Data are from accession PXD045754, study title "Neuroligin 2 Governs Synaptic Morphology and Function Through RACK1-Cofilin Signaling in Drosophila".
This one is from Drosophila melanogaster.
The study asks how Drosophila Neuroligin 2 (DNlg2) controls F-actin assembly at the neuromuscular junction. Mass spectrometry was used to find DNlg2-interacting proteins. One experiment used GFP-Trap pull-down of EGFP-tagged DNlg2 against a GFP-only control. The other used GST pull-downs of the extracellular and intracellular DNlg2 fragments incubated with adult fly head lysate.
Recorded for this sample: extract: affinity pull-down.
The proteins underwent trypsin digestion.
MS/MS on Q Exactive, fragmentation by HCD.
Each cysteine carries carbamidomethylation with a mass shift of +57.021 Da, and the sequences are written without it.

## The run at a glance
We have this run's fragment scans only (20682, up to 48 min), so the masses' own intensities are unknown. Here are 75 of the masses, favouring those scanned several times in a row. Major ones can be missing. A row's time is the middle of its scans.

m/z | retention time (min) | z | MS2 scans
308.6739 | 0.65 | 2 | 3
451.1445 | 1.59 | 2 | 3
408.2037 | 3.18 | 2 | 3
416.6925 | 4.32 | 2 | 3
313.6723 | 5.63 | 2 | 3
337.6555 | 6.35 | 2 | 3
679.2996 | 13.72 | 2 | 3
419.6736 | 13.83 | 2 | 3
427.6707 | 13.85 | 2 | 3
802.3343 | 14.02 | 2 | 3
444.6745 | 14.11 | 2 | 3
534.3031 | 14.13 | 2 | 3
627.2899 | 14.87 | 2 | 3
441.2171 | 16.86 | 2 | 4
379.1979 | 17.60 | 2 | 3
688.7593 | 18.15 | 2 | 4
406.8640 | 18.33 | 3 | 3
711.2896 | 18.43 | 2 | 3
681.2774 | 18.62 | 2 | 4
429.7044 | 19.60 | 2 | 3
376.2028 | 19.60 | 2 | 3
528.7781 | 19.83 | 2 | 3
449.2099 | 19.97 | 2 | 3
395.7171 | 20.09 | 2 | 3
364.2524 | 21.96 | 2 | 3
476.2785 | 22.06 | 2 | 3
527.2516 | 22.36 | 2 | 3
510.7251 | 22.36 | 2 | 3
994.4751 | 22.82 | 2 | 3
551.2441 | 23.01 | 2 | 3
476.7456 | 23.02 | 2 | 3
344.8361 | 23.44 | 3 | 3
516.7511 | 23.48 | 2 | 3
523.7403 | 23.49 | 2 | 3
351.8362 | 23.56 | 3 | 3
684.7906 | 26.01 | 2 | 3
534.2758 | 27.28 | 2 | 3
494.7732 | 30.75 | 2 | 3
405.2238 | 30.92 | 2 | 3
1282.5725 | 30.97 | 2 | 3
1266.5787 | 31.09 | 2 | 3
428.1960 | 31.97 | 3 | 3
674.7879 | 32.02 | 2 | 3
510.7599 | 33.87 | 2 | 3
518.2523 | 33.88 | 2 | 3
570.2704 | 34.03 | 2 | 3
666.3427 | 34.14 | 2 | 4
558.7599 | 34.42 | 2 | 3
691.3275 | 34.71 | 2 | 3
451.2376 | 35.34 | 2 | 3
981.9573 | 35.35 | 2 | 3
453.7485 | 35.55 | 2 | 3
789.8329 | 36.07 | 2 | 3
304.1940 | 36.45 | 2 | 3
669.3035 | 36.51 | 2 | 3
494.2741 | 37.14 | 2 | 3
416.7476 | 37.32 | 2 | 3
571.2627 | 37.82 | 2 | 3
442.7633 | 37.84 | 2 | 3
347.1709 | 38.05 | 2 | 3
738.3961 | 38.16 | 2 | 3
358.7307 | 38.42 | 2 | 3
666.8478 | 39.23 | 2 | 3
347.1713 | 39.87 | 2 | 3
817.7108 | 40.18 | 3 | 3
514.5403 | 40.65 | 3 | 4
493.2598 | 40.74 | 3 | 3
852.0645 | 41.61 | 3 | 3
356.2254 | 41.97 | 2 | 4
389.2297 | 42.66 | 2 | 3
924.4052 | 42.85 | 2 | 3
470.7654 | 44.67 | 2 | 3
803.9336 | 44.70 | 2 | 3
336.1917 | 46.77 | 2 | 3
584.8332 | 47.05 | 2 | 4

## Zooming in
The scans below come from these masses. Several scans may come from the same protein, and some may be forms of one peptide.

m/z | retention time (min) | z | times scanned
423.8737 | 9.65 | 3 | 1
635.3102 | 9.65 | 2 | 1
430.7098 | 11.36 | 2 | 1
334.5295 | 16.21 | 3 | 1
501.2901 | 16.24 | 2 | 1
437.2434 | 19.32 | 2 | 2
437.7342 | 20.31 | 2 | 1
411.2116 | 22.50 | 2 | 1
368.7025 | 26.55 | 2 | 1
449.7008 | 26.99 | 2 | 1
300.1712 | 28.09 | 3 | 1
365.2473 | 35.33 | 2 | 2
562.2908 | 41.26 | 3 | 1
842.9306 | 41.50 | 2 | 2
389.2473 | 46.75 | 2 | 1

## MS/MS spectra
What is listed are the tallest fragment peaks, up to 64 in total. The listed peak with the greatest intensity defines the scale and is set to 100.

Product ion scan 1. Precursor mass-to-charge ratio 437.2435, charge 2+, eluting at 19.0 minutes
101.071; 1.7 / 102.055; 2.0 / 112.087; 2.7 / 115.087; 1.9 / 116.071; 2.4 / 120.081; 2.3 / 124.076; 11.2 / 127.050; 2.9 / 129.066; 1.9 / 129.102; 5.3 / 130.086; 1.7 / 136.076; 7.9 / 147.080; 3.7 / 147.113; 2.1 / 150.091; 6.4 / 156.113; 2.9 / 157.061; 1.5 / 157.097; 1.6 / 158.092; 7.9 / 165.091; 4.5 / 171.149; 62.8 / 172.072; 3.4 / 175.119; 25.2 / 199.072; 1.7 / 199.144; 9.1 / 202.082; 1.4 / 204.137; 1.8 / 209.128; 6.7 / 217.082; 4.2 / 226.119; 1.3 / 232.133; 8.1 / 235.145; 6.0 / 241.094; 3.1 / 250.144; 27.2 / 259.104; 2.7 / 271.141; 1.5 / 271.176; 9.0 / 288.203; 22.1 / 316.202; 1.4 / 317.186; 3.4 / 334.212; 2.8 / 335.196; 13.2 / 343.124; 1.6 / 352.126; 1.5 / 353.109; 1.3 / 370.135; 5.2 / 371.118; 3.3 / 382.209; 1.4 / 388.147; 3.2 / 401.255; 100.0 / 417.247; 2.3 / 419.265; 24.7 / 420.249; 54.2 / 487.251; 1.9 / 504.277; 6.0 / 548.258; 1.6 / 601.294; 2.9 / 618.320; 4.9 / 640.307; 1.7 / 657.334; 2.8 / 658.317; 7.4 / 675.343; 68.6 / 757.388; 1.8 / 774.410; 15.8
Peak identities:
  175.12 y1
  288.20 y2
  417.25 y3
  504.28 y4
  618.32 y5
  675.34 y6
  774.41 y7
  199.14 b2
  158.09 y1-NH3
  271.18 y2-NH3
  487.25 y4-NH3
  601.29 y5-NH3
  657.33 y6-H2O
  658.32 y6-NH3
  757.39 y7-NH3
  171.15 a2
  129.10 internal VG-CO
  157.10 internal VG
  172.07 internal GN
  199.07 internal SE-H2O
  202.08 internal NS
  217.08 internal SE
  241.09 internal GNS-H2O
  259.10 internal GNS
  271.14 internal VGN
  388.15 internal GNSE
  102.06 E immonium
  112.09 R-NH3 immonium
Call: VVGNSELR
How sure: 99%

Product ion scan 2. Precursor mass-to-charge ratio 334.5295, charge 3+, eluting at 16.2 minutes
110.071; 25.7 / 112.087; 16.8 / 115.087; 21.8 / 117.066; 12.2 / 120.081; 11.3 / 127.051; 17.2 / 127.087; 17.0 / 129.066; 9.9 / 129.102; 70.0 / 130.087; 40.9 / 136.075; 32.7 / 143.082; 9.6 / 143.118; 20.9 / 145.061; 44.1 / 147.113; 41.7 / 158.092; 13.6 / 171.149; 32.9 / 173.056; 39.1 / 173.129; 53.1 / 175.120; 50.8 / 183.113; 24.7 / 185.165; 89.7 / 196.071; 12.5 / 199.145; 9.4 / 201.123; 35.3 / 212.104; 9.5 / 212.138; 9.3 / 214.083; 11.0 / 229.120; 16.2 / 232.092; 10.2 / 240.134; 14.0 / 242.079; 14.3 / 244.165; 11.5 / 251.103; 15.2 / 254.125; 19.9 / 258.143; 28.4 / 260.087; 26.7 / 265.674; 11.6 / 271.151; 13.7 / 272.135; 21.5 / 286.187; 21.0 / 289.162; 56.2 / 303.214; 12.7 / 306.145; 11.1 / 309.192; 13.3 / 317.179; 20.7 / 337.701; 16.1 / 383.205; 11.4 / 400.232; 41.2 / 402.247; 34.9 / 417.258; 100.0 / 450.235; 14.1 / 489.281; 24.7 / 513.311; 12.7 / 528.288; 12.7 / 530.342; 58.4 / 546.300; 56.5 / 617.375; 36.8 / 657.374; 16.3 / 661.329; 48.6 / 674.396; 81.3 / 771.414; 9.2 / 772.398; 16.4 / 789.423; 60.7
Peak identities:
  147.11 y1
  303.21 y2
  417.26 y3
  530.34 y4
  265.67 y4++
  617.38 y5
  309.19 y5++
  674.40 y6
  337.70 y6++
  789.42 y7
  129.10 y1-H2O
  130.09 y1-NH3
  286.19 y2-NH3
  400.23 y3-NH3
  513.31 y4-NH3
  657.37 y6-NH3
  771.41 y7-H2O
  772.40 y7-NH3
  185.17 a2
  240.13 internal GSI-H2O
  242.08 internal DGS-H2O
  258.14 internal GSI
  260.09 internal DGS
  112.09 R-NH3 immonium
Call: VIDGSINRK
How sure: 99%

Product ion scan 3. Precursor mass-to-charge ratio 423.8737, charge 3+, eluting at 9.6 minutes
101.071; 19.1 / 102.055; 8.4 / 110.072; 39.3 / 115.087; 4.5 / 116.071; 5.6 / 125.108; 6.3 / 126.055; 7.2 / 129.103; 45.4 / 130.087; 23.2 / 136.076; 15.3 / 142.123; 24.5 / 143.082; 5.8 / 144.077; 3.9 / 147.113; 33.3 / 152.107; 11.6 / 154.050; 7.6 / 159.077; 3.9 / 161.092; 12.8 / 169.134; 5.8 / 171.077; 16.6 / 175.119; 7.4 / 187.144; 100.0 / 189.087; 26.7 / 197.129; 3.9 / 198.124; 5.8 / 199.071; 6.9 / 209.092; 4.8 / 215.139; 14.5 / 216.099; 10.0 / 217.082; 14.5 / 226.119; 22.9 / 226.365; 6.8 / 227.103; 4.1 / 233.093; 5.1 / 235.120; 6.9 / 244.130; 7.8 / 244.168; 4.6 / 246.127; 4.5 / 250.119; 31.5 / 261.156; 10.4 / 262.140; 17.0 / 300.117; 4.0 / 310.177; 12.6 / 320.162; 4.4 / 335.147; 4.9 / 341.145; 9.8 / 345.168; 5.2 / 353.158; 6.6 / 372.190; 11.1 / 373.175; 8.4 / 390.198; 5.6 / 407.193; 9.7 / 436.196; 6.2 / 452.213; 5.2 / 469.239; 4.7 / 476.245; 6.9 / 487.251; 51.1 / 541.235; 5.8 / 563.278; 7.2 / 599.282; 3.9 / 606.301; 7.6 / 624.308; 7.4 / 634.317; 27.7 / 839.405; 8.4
Peak identities:
  147.11 y1
  262.14 y2
  390.20 y3
  487.25 y4
  244.13 y4++
  624.31 y5
  839.41 y7
  215.14 b2
  129.10 y1-H2O
  130.09 y1-NH3
  372.19 y3-H2O
  373.18 y3-NH3
  469.24 y4-H2O
  606.30 y5-H2O
  197.13 b2-H2O
  187.14 a2
  161.09 internal TS-CO
  171.08 internal TS-H2O
  189.09 internal TS
  198.12 internal PQ-CO
  199.07 internal SE-H2O
  216.10 internal SQ
  217.08 internal SE
  226.12 internal PQ
  235.12 internal HP
  335.15 internal SQH-H2O
  341.15 internal PQD
  353.16 internal SQH
  101.07 Q immonium
  102.06 E immonium
  110.07 H immonium
Call: LTSESQHPQDK
How sure: 99%

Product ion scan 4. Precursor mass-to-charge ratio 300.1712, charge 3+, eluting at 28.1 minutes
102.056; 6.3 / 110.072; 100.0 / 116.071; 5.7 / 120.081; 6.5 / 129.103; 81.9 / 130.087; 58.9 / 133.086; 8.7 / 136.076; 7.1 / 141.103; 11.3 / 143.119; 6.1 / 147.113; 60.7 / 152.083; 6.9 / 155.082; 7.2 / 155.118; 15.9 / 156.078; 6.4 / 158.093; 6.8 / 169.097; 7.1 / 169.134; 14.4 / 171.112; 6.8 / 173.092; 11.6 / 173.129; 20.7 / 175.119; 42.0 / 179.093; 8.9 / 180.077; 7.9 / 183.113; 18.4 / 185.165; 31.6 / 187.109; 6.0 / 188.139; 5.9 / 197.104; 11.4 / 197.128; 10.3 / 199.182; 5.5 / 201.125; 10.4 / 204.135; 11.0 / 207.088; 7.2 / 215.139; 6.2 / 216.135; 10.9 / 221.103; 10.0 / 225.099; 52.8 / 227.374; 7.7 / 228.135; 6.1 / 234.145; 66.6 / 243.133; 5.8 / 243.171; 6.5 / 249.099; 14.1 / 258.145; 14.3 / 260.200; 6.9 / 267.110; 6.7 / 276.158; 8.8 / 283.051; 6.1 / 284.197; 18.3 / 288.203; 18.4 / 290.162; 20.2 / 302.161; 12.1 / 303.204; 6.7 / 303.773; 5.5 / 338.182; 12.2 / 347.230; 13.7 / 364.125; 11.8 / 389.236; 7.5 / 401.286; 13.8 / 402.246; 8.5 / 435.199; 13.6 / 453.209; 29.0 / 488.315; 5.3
Peak identities:
  147.11 y1
  234.15 y2
  347.23 y3
  225.10 b2
  338.18 b3
  453.21 b4
  129.10 y1-H2O
  130.09 y1-NH3
  216.14 y2-H2O
  215.14 y4-NH3++
  207.09 b2-H2O
  435.20 b4-H2O
  197.10 a2
  173.13 internal SI-CO
  183.11 internal SI-H2O
  201.13 internal SI
  110.07 H immonium
Call: HSIDVISK
How sure: 99%

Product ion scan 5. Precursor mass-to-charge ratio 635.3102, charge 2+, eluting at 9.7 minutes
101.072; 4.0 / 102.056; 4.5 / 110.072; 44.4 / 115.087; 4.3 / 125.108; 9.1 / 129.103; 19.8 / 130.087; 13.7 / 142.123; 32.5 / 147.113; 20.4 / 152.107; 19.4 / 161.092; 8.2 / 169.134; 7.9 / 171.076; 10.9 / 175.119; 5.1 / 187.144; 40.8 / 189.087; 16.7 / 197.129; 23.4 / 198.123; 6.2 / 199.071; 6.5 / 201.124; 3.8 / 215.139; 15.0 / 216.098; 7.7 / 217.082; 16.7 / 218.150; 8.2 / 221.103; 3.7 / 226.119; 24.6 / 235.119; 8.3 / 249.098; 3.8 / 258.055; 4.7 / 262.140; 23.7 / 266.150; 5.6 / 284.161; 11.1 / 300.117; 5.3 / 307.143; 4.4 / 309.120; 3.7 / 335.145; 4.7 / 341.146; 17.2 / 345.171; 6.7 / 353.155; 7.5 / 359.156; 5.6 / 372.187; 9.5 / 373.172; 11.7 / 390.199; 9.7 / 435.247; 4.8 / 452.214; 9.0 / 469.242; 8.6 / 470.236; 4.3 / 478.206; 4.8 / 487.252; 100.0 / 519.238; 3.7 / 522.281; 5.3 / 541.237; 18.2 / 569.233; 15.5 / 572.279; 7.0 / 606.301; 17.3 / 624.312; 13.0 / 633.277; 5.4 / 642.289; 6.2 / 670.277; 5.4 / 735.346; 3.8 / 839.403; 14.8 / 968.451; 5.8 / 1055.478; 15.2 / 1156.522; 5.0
The same neutral mass as scan 3, in a different charge state and at about the same time. Shared peaks include scan 3's b2, y1, y2, y3, y4, y5 and y7.
Peak identities:
  147.11 y1
  262.14 y2
  390.20 y3
  487.25 y4
  624.31 y5
  839.40 y7
  968.45 y8
  1055.48 y9
  1156.52 y10
  215.14 b2
  129.10 y1-H2O
  130.09 y1-NH3
  372.19 y3-H2O
  373.17 y3-NH3
  469.24 y4-H2O
  606.30 y5-H2O
  735.35 y6-NH3
  519.24 y9-H2O++
  197.13 b2-H2O
  284.16 b3-H2O
  187.14 a2
  161.09 internal TS-CO
  171.08 internal TS-H2O
  189.09 internal TS
  198.12 internal PQ-CO
  199.07 internal SE-H2O
  216.10 internal SQ
  217.08 internal SE
  226.12 internal PQ
  235.12 internal HP
  335.15 internal SQH-H2O
  341.15 internal PQD
  353.16 internal SQH
  478.21 internal HPQD
  101.07 Q immonium
  102.06 E immonium
  110.07 H immonium
Call: LTSESQHPQDK
How sure: 99%

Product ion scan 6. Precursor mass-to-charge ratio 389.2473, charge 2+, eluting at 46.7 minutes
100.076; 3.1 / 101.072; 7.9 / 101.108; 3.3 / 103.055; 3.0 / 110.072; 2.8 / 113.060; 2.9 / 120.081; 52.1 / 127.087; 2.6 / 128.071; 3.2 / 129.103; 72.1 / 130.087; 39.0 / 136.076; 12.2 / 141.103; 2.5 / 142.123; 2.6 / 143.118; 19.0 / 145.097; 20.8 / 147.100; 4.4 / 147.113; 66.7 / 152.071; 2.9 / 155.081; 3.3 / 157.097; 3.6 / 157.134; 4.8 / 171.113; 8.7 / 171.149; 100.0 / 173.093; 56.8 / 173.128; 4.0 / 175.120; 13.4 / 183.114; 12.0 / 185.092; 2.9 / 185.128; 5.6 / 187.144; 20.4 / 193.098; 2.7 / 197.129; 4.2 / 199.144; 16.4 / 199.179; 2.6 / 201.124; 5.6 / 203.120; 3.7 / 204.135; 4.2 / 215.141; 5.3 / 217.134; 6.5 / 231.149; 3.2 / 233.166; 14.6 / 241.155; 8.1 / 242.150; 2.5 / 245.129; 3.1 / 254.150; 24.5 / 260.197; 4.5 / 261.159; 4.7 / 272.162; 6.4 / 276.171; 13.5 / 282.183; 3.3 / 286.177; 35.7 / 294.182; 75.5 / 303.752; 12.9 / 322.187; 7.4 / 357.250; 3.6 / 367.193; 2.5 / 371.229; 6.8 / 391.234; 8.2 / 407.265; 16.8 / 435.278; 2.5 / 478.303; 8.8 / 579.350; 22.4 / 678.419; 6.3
Peak identities:
  147.11 y1
  294.18 y2
  407.27 y3
  478.30 y4
  579.35 y5
  678.42 y6
  199.14 b2
  371.23 b4
  129.10 y1-H2O
  130.09 y1-NH3
  276.17 y2-H2O
  282.18 b3-H2O
  171.15 a2
  145.10 internal TA-CO
  155.08 internal TA-H2O
  157.13 internal AL-CO
  173.09 internal TA
  173.13 internal VT-CO
  183.11 internal VT-H2O
  185.13 internal AL
  201.12 internal VT
  233.17 internal LF-CO
  254.15 internal VTA-H2O
  261.16 internal LF
  272.16 internal VTA
  286.18 internal TAL
  101.11 K immonium
  120.08 F immonium
Call: VVTALFK
How sure: 99%

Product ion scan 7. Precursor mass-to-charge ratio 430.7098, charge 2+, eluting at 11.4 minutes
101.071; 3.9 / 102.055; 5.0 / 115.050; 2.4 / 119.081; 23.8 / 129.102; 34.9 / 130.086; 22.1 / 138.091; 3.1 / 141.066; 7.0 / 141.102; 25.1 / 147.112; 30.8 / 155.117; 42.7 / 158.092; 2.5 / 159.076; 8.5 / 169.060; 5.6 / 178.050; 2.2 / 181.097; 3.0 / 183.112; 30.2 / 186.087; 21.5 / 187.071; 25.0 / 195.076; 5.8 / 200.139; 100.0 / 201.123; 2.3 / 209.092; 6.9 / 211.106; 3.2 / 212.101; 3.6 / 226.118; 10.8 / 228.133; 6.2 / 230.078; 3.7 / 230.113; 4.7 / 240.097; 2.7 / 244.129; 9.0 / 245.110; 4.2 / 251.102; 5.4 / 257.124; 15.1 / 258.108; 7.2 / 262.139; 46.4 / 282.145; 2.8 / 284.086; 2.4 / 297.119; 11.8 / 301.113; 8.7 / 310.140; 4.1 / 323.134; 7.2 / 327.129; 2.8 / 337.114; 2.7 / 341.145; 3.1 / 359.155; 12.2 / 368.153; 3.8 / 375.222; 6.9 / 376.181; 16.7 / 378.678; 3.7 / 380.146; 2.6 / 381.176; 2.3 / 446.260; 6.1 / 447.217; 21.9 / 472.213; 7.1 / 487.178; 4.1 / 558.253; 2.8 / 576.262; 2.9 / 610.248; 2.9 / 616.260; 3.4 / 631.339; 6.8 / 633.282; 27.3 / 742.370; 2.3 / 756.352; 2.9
Peak identities:
  147.11 y1
  262.14 y2
  376.18 y3
  447.22 y4
  576.26 y5
  633.28 y6
  228.13 b2
  129.10 y1-H2O
  130.09 y1-NH3
  244.13 y2-H2O
  245.11 y2-NH3
  359.16 y3-NH3
  558.25 y5-H2O
  616.26 y6-NH3
  211.11 b2-NH3
  200.14 a2
  158.09 internal AN-CO
  159.08 internal GE-CO
  169.06 internal GE-H2O
  186.09 internal AN
  187.07 internal GE
  230.08 internal ND
  240.10 internal GEA-H2O
  258.11 internal GEA
  301.11 internal AND
  102.06 E immonium
Call: NIGEANDK
How sure: 99%

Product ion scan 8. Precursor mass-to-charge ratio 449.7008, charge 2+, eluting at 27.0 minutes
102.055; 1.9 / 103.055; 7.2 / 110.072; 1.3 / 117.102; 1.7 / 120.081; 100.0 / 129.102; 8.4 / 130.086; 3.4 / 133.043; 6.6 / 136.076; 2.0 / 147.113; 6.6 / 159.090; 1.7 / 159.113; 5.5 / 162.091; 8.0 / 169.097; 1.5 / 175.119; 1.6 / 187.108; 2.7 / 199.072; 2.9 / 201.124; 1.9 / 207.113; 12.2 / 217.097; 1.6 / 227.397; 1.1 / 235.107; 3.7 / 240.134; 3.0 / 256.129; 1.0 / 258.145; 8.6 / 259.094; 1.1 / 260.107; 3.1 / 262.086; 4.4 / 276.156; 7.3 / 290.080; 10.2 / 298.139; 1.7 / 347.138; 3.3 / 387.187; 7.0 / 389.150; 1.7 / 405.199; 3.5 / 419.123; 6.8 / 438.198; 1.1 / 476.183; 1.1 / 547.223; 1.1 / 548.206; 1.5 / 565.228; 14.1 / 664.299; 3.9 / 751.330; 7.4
Peak identities:
  147.11 y1
  276.16 y2
  405.20 y3
  565.23 y4
  664.30 y5
  751.33 y6
  235.11 b2
  129.10 y1-H2O
  130.09 y1-NH3
  258.15 y2-H2O
  387.19 y3-H2O
  547.22 y4-H2O
  548.21 y4-NH3
  217.10 b2-H2O
  207.11 a2
  159.11 internal SV-CO
  169.10 internal SV-H2O
  187.11 internal SV
  259.09 internal EE
  260.11 internal VC
  262.09 internal CE-CO
  290.08 internal CE
  347.14 internal SVC
  389.15 internal VCE
  419.12 internal CEE
  476.18 internal SVCE
  102.06 E immonium
  120.08 F immonium
  133.04 C(cam) immonium
Call: FSVCEEK
How sure: 99%

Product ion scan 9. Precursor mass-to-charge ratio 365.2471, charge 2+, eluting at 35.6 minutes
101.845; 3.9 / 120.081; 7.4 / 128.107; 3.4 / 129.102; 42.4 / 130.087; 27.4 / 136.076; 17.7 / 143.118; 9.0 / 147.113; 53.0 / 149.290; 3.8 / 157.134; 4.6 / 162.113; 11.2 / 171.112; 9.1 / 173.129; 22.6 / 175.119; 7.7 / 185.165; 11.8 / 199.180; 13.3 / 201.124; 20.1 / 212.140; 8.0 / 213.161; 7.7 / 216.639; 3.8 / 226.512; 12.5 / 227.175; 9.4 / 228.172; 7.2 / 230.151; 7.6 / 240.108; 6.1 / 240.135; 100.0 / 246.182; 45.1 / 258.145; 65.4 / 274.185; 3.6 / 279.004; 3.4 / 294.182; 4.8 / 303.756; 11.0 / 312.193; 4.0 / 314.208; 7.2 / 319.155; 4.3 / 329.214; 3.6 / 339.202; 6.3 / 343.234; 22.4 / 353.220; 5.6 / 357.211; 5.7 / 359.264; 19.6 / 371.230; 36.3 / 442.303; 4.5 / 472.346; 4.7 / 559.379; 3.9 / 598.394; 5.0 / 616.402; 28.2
Peak identities:
  147.11 y1
  246.18 y2
  359.26 y3
  472.35 y4
  559.38 y5
  616.40 y6
  171.11 b2
  258.15 b3
  371.23 b4
  129.10 y1-H2O
  130.09 y1-NH3
  228.17 y2-H2O
  598.39 y6-H2O
  240.14 b3-H2O
  353.22 b4-H2O
  143.12 a2
  230.15 a3
  343.23 a4
  173.13 internal SI-CO
  185.17 internal IV-CO
  199.18 internal II-CO
  201.12 internal SI
  213.16 internal IV
  227.18 internal II
  314.21 internal SII
Call: IGSIIVK
How sure: 98%

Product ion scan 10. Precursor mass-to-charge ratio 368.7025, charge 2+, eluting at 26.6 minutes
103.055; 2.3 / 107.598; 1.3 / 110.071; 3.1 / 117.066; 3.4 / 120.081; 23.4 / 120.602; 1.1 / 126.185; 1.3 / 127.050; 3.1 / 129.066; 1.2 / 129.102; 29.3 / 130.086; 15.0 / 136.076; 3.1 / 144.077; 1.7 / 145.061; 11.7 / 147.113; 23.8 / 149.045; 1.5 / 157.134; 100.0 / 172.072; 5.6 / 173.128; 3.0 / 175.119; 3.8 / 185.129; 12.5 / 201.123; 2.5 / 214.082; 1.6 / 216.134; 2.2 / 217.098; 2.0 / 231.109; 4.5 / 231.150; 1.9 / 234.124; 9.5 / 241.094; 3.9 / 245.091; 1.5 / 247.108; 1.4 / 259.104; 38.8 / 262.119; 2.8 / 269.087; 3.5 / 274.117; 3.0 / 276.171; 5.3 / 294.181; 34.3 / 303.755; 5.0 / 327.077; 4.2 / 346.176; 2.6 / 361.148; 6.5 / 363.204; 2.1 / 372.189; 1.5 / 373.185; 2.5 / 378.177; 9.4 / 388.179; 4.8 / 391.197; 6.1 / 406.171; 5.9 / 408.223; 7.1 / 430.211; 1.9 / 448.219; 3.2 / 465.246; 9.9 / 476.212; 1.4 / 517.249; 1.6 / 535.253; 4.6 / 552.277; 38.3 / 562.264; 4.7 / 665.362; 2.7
Peak identities:
  147.11 y1
  294.18 y2
  408.22 y3
  465.25 y4
  552.28 y5
  665.36 y6
  185.13 b2
  129.10 y1-H2O
  130.09 y1-NH3
  276.17 y2-H2O
  391.20 y3-NH3
  448.22 y4-NH3
  535.25 y5-NH3
  157.13 a2
  117.07 internal SG-CO
  127.05 internal SG-H2O
  144.08 internal GN-CO
  145.06 internal SG
  172.07 internal GN
  173.13 internal LS-CO
  201.12 internal LS
  234.12 internal NF-CO
  241.09 internal SGN-H2O
  259.10 internal SGN
  262.12 internal NF
  372.19 internal LSGN
  406.17 internal SGNF
  120.08 F immonium
Call: ALSGNFK
How sure: 99%

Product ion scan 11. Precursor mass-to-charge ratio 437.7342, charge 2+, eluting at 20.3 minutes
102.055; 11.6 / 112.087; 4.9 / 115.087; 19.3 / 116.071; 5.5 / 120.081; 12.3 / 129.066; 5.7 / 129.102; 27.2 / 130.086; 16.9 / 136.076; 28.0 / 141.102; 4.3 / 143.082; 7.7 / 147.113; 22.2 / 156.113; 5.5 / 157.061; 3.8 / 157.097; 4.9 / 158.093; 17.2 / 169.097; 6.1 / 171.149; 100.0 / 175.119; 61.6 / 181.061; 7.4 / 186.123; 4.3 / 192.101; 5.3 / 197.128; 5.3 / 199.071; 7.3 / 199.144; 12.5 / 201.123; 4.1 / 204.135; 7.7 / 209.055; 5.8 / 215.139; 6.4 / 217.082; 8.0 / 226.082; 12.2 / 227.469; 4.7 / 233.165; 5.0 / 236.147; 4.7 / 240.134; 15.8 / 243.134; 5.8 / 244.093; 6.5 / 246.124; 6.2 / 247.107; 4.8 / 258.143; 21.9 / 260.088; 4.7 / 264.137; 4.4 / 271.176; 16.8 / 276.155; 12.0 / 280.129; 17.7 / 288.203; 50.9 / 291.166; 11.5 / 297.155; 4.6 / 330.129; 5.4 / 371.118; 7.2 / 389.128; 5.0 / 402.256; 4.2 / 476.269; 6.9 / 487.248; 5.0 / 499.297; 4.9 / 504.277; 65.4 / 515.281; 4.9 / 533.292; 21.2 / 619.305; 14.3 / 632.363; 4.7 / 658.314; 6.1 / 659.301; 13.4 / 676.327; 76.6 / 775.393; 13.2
Relative to scan 1, this peptide measures about 0.98 Da heavier. Shared peaks include scan 1's b2, y1, y2 and y4. Shifted by that mass: that scan's y5 to 619.31, y6 to 676.33, y7 to 775.39.
Peak identities:
  175.12 y1
  288.20 y2
  504.28 y4
  619.31 y5
  676.33 y6
  775.39 y7
  199.14 b2
  158.09 y1-NH3
  271.18 y2-NH3
  487.25 y4-NH3
  658.31 y6-H2O
  659.30 y6-NH3
  171.15 a2
  129.10 internal VG-CO
  157.10 internal VG
  199.07 internal SE-H2O
  215.14 internal EL-CO
  217.08 internal SE
  243.13 internal EL
  260.09 internal GN[Deamidated]S
  389.13 internal GN[Deamidated]SE
  102.06 E immonium
  112.09 R-NH3 immonium
Call: VVGN[Deamidated]SELR
How sure: 99%

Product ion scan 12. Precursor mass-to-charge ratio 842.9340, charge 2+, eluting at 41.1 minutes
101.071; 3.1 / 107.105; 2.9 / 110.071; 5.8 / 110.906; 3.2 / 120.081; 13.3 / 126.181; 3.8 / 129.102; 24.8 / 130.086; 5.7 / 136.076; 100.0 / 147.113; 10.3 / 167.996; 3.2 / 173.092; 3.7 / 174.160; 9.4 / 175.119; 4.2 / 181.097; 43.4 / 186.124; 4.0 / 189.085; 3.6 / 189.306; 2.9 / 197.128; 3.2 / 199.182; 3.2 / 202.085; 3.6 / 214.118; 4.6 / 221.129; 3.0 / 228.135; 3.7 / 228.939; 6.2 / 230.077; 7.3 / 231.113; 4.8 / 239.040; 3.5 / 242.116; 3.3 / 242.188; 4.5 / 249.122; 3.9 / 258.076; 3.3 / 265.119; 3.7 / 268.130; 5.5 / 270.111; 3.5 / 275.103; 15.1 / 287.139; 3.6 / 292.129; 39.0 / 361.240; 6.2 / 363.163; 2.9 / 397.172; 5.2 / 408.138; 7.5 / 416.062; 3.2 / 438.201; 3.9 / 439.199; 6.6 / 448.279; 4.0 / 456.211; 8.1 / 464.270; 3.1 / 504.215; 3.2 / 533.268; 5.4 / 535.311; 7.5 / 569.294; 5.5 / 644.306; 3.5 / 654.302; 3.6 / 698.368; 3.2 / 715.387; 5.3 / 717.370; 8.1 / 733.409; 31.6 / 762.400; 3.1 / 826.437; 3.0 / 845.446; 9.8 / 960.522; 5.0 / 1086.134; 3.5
Peak identities:
  147.11 y1
  361.24 y3
  448.28 y4
  535.31 y5
  733.41 y7
  960.52 y9
  292.13 b2
  439.20 b3
  129.10 y1-H2O
  130.09 y1-NH3
  242.19 y2-H2O
  715.39 y7-H2O
  275.10 b2-NH3
  173.09 internal TA
  186.12 internal NV-CO
  189.09 internal TS
  214.12 internal NV
  221.13 internal FT-CO
  228.14 internal VQ
  231.11 internal FT-H2O
  249.12 internal FT
  101.07 Q immonium
  120.08 F immonium
  136.08 Y immonium
Call: YQFTANVQPTSSTIK
How sure: 99%

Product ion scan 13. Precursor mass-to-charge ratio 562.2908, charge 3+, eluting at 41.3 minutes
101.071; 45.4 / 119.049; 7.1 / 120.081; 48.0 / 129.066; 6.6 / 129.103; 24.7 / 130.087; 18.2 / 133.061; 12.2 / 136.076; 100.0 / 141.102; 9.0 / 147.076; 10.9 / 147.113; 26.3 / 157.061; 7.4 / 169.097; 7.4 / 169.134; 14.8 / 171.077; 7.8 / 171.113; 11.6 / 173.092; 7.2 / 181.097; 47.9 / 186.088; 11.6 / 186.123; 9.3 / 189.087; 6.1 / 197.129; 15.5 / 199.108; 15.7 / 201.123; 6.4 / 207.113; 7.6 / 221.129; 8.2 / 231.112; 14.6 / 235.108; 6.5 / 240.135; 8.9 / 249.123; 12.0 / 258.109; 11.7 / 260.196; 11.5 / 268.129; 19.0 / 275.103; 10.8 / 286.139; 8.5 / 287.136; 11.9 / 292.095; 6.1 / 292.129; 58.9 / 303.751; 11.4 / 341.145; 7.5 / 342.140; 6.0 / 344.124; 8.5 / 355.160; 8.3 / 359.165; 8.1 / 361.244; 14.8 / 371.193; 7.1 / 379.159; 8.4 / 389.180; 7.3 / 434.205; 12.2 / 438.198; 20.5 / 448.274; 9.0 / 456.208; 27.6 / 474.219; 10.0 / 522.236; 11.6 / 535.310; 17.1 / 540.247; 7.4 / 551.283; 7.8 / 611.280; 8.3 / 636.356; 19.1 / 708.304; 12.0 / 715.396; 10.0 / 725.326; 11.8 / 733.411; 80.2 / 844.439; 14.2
The same neutral mass as scan 12, at another charge and at about the same time. Shared peaks include that scan's b2, y1, y3, y4, y5 and y7.
Peak identities:
  147.11 y1
  260.20 y2
  361.24 y3
  448.27 y4
  535.31 y5
  636.36 y6
  733.41 y7
  292.13 b2
  540.25 b4
  611.28 b5
  725.33 b6
  129.10 y1-H2O
  130.09 y1-NH3
  715.40 y7-H2O
  844.44 y8-NH3
  275.10 b2-NH3
  522.24 b4-H2O
  708.30 b6-NH3
  171.08 internal TS-H2O
  171.11 internal PT-CO
  173.09 internal TA
  181.10 internal PT-H2O
  186.09 internal AN
  189.09 internal TS
  199.11 internal PT
  221.13 internal FT-CO
  231.11 internal FT-H2O
  249.12 internal FT
  268.13 internal PTS-H2O
  286.14 internal PTS
  287.14 internal TAN
  434.21 internal FTAN
  474.22 internal PTSST
  101.07 Q immonium
  120.08 F immonium
  136.08 Y immonium
Call: YQFTANVQPTSSTIK
How sure: 99%

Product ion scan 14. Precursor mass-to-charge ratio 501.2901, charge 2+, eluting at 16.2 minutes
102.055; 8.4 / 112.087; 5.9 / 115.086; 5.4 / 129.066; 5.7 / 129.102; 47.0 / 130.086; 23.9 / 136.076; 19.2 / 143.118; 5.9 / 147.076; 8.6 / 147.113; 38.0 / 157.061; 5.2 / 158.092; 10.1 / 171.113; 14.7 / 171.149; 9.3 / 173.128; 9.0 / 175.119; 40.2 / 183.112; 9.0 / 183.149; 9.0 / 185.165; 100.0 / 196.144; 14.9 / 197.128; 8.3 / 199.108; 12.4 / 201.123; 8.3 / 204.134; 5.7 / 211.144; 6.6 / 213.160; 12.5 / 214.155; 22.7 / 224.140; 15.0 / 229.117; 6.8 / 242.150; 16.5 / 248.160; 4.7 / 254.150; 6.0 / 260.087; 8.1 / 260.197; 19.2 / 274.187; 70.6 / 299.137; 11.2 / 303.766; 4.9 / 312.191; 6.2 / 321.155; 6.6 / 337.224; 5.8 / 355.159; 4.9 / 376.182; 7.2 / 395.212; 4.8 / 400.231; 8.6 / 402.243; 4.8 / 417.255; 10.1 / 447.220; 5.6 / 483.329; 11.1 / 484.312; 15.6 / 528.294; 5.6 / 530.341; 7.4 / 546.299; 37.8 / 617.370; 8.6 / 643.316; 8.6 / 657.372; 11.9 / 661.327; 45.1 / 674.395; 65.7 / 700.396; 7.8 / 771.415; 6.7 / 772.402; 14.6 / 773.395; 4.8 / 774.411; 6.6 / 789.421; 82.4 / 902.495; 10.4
The same neutral mass as scan 2, in a different charge state and at about the same time. The peaks in common include that scan's y1, y3, y4, y5, y6 and y7.
Peak identities:
  147.11 y1
  417.26 y3
  530.34 y4
  617.37 y5
  674.40 y6
  789.42 y7
  395.21 y7++
  902.50 y8
  213.16 b2
  129.10 y1-H2O
  130.09 y1-NH3
  400.23 y3-NH3
  657.37 y6-NH3
  771.42 y7-H2O
  772.40 y7-NH3
  185.17 a2
  260.09 internal DGS
  112.09 R-NH3 immonium
Call: VIDGSINRK
How sure: 99%

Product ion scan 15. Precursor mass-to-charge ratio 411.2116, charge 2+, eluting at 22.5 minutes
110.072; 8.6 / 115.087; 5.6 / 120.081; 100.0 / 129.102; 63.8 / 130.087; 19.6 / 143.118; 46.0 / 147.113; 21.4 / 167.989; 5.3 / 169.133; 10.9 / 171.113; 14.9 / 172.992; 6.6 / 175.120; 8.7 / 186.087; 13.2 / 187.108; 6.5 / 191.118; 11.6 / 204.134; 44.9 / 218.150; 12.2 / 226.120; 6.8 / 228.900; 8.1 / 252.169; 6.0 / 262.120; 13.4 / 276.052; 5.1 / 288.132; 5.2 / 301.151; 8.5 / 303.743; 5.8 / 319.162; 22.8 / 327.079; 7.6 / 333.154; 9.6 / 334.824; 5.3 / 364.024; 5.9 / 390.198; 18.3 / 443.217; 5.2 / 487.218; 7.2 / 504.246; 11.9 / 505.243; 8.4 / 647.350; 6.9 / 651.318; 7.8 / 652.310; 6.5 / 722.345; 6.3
Peak identities:
  147.11 y1
  204.13 y2
  319.16 y3
  390.20 y4
  504.25 y5
  722.35 y7
  171.11 b2
  129.10 y1-H2O
  130.09 y1-NH3
  187.11 y2-NH3
  301.15 y3-H2O
  487.22 y5-NH3
  143.12 a2
  186.09 internal NA
  262.12 internal FN
  333.15 internal AFN
  120.08 F immonium
Call: VAFNAN[Deamidated]GK
How sure: 99%

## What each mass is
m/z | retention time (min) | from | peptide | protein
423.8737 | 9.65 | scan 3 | LTSESQHPQDK | apolpp
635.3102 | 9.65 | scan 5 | LTSESQHPQDK | apolpp
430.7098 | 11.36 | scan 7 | NIGEANDK | apolpp
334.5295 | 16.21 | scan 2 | VIDGSINRK | apolpp
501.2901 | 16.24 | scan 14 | VIDGSINRK | apolpp
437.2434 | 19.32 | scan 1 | VVGNSELR | apolpp
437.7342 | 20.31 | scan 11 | VVGN[Deamidated]SELR | apolpp
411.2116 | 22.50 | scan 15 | VAFNAN[Deamidated]GK | apolpp
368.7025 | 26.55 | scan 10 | ALSGNFK | apolpp
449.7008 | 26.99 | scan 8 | FSVCEEK | apolpp
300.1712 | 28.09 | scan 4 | HSIDVISK | apolpp
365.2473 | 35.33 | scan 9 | IGSIIVK | apolpp
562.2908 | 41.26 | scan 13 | YQFTANVQPTSSTIK | apolpp
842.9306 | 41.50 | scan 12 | YQFTANVQPTSSTIK | apolpp
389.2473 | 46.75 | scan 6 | VVTALFK | apolpp

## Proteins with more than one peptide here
- Scans 1, 2, 3, 4, 5, 6, 7, 8, 9, 10, 11, 12, 13, 14 and 15: 11 peptides of Apolipophorins (apolpp, Q9V496). These scans cover residues 1283-1289, 1311-1318, 1401-1411, 1500-1507, 1540-1548, 1846-1852, 1995-2001, 2045-2051, 2121-2135, 2193-2200 and 2242-2249 of its 3351 residues.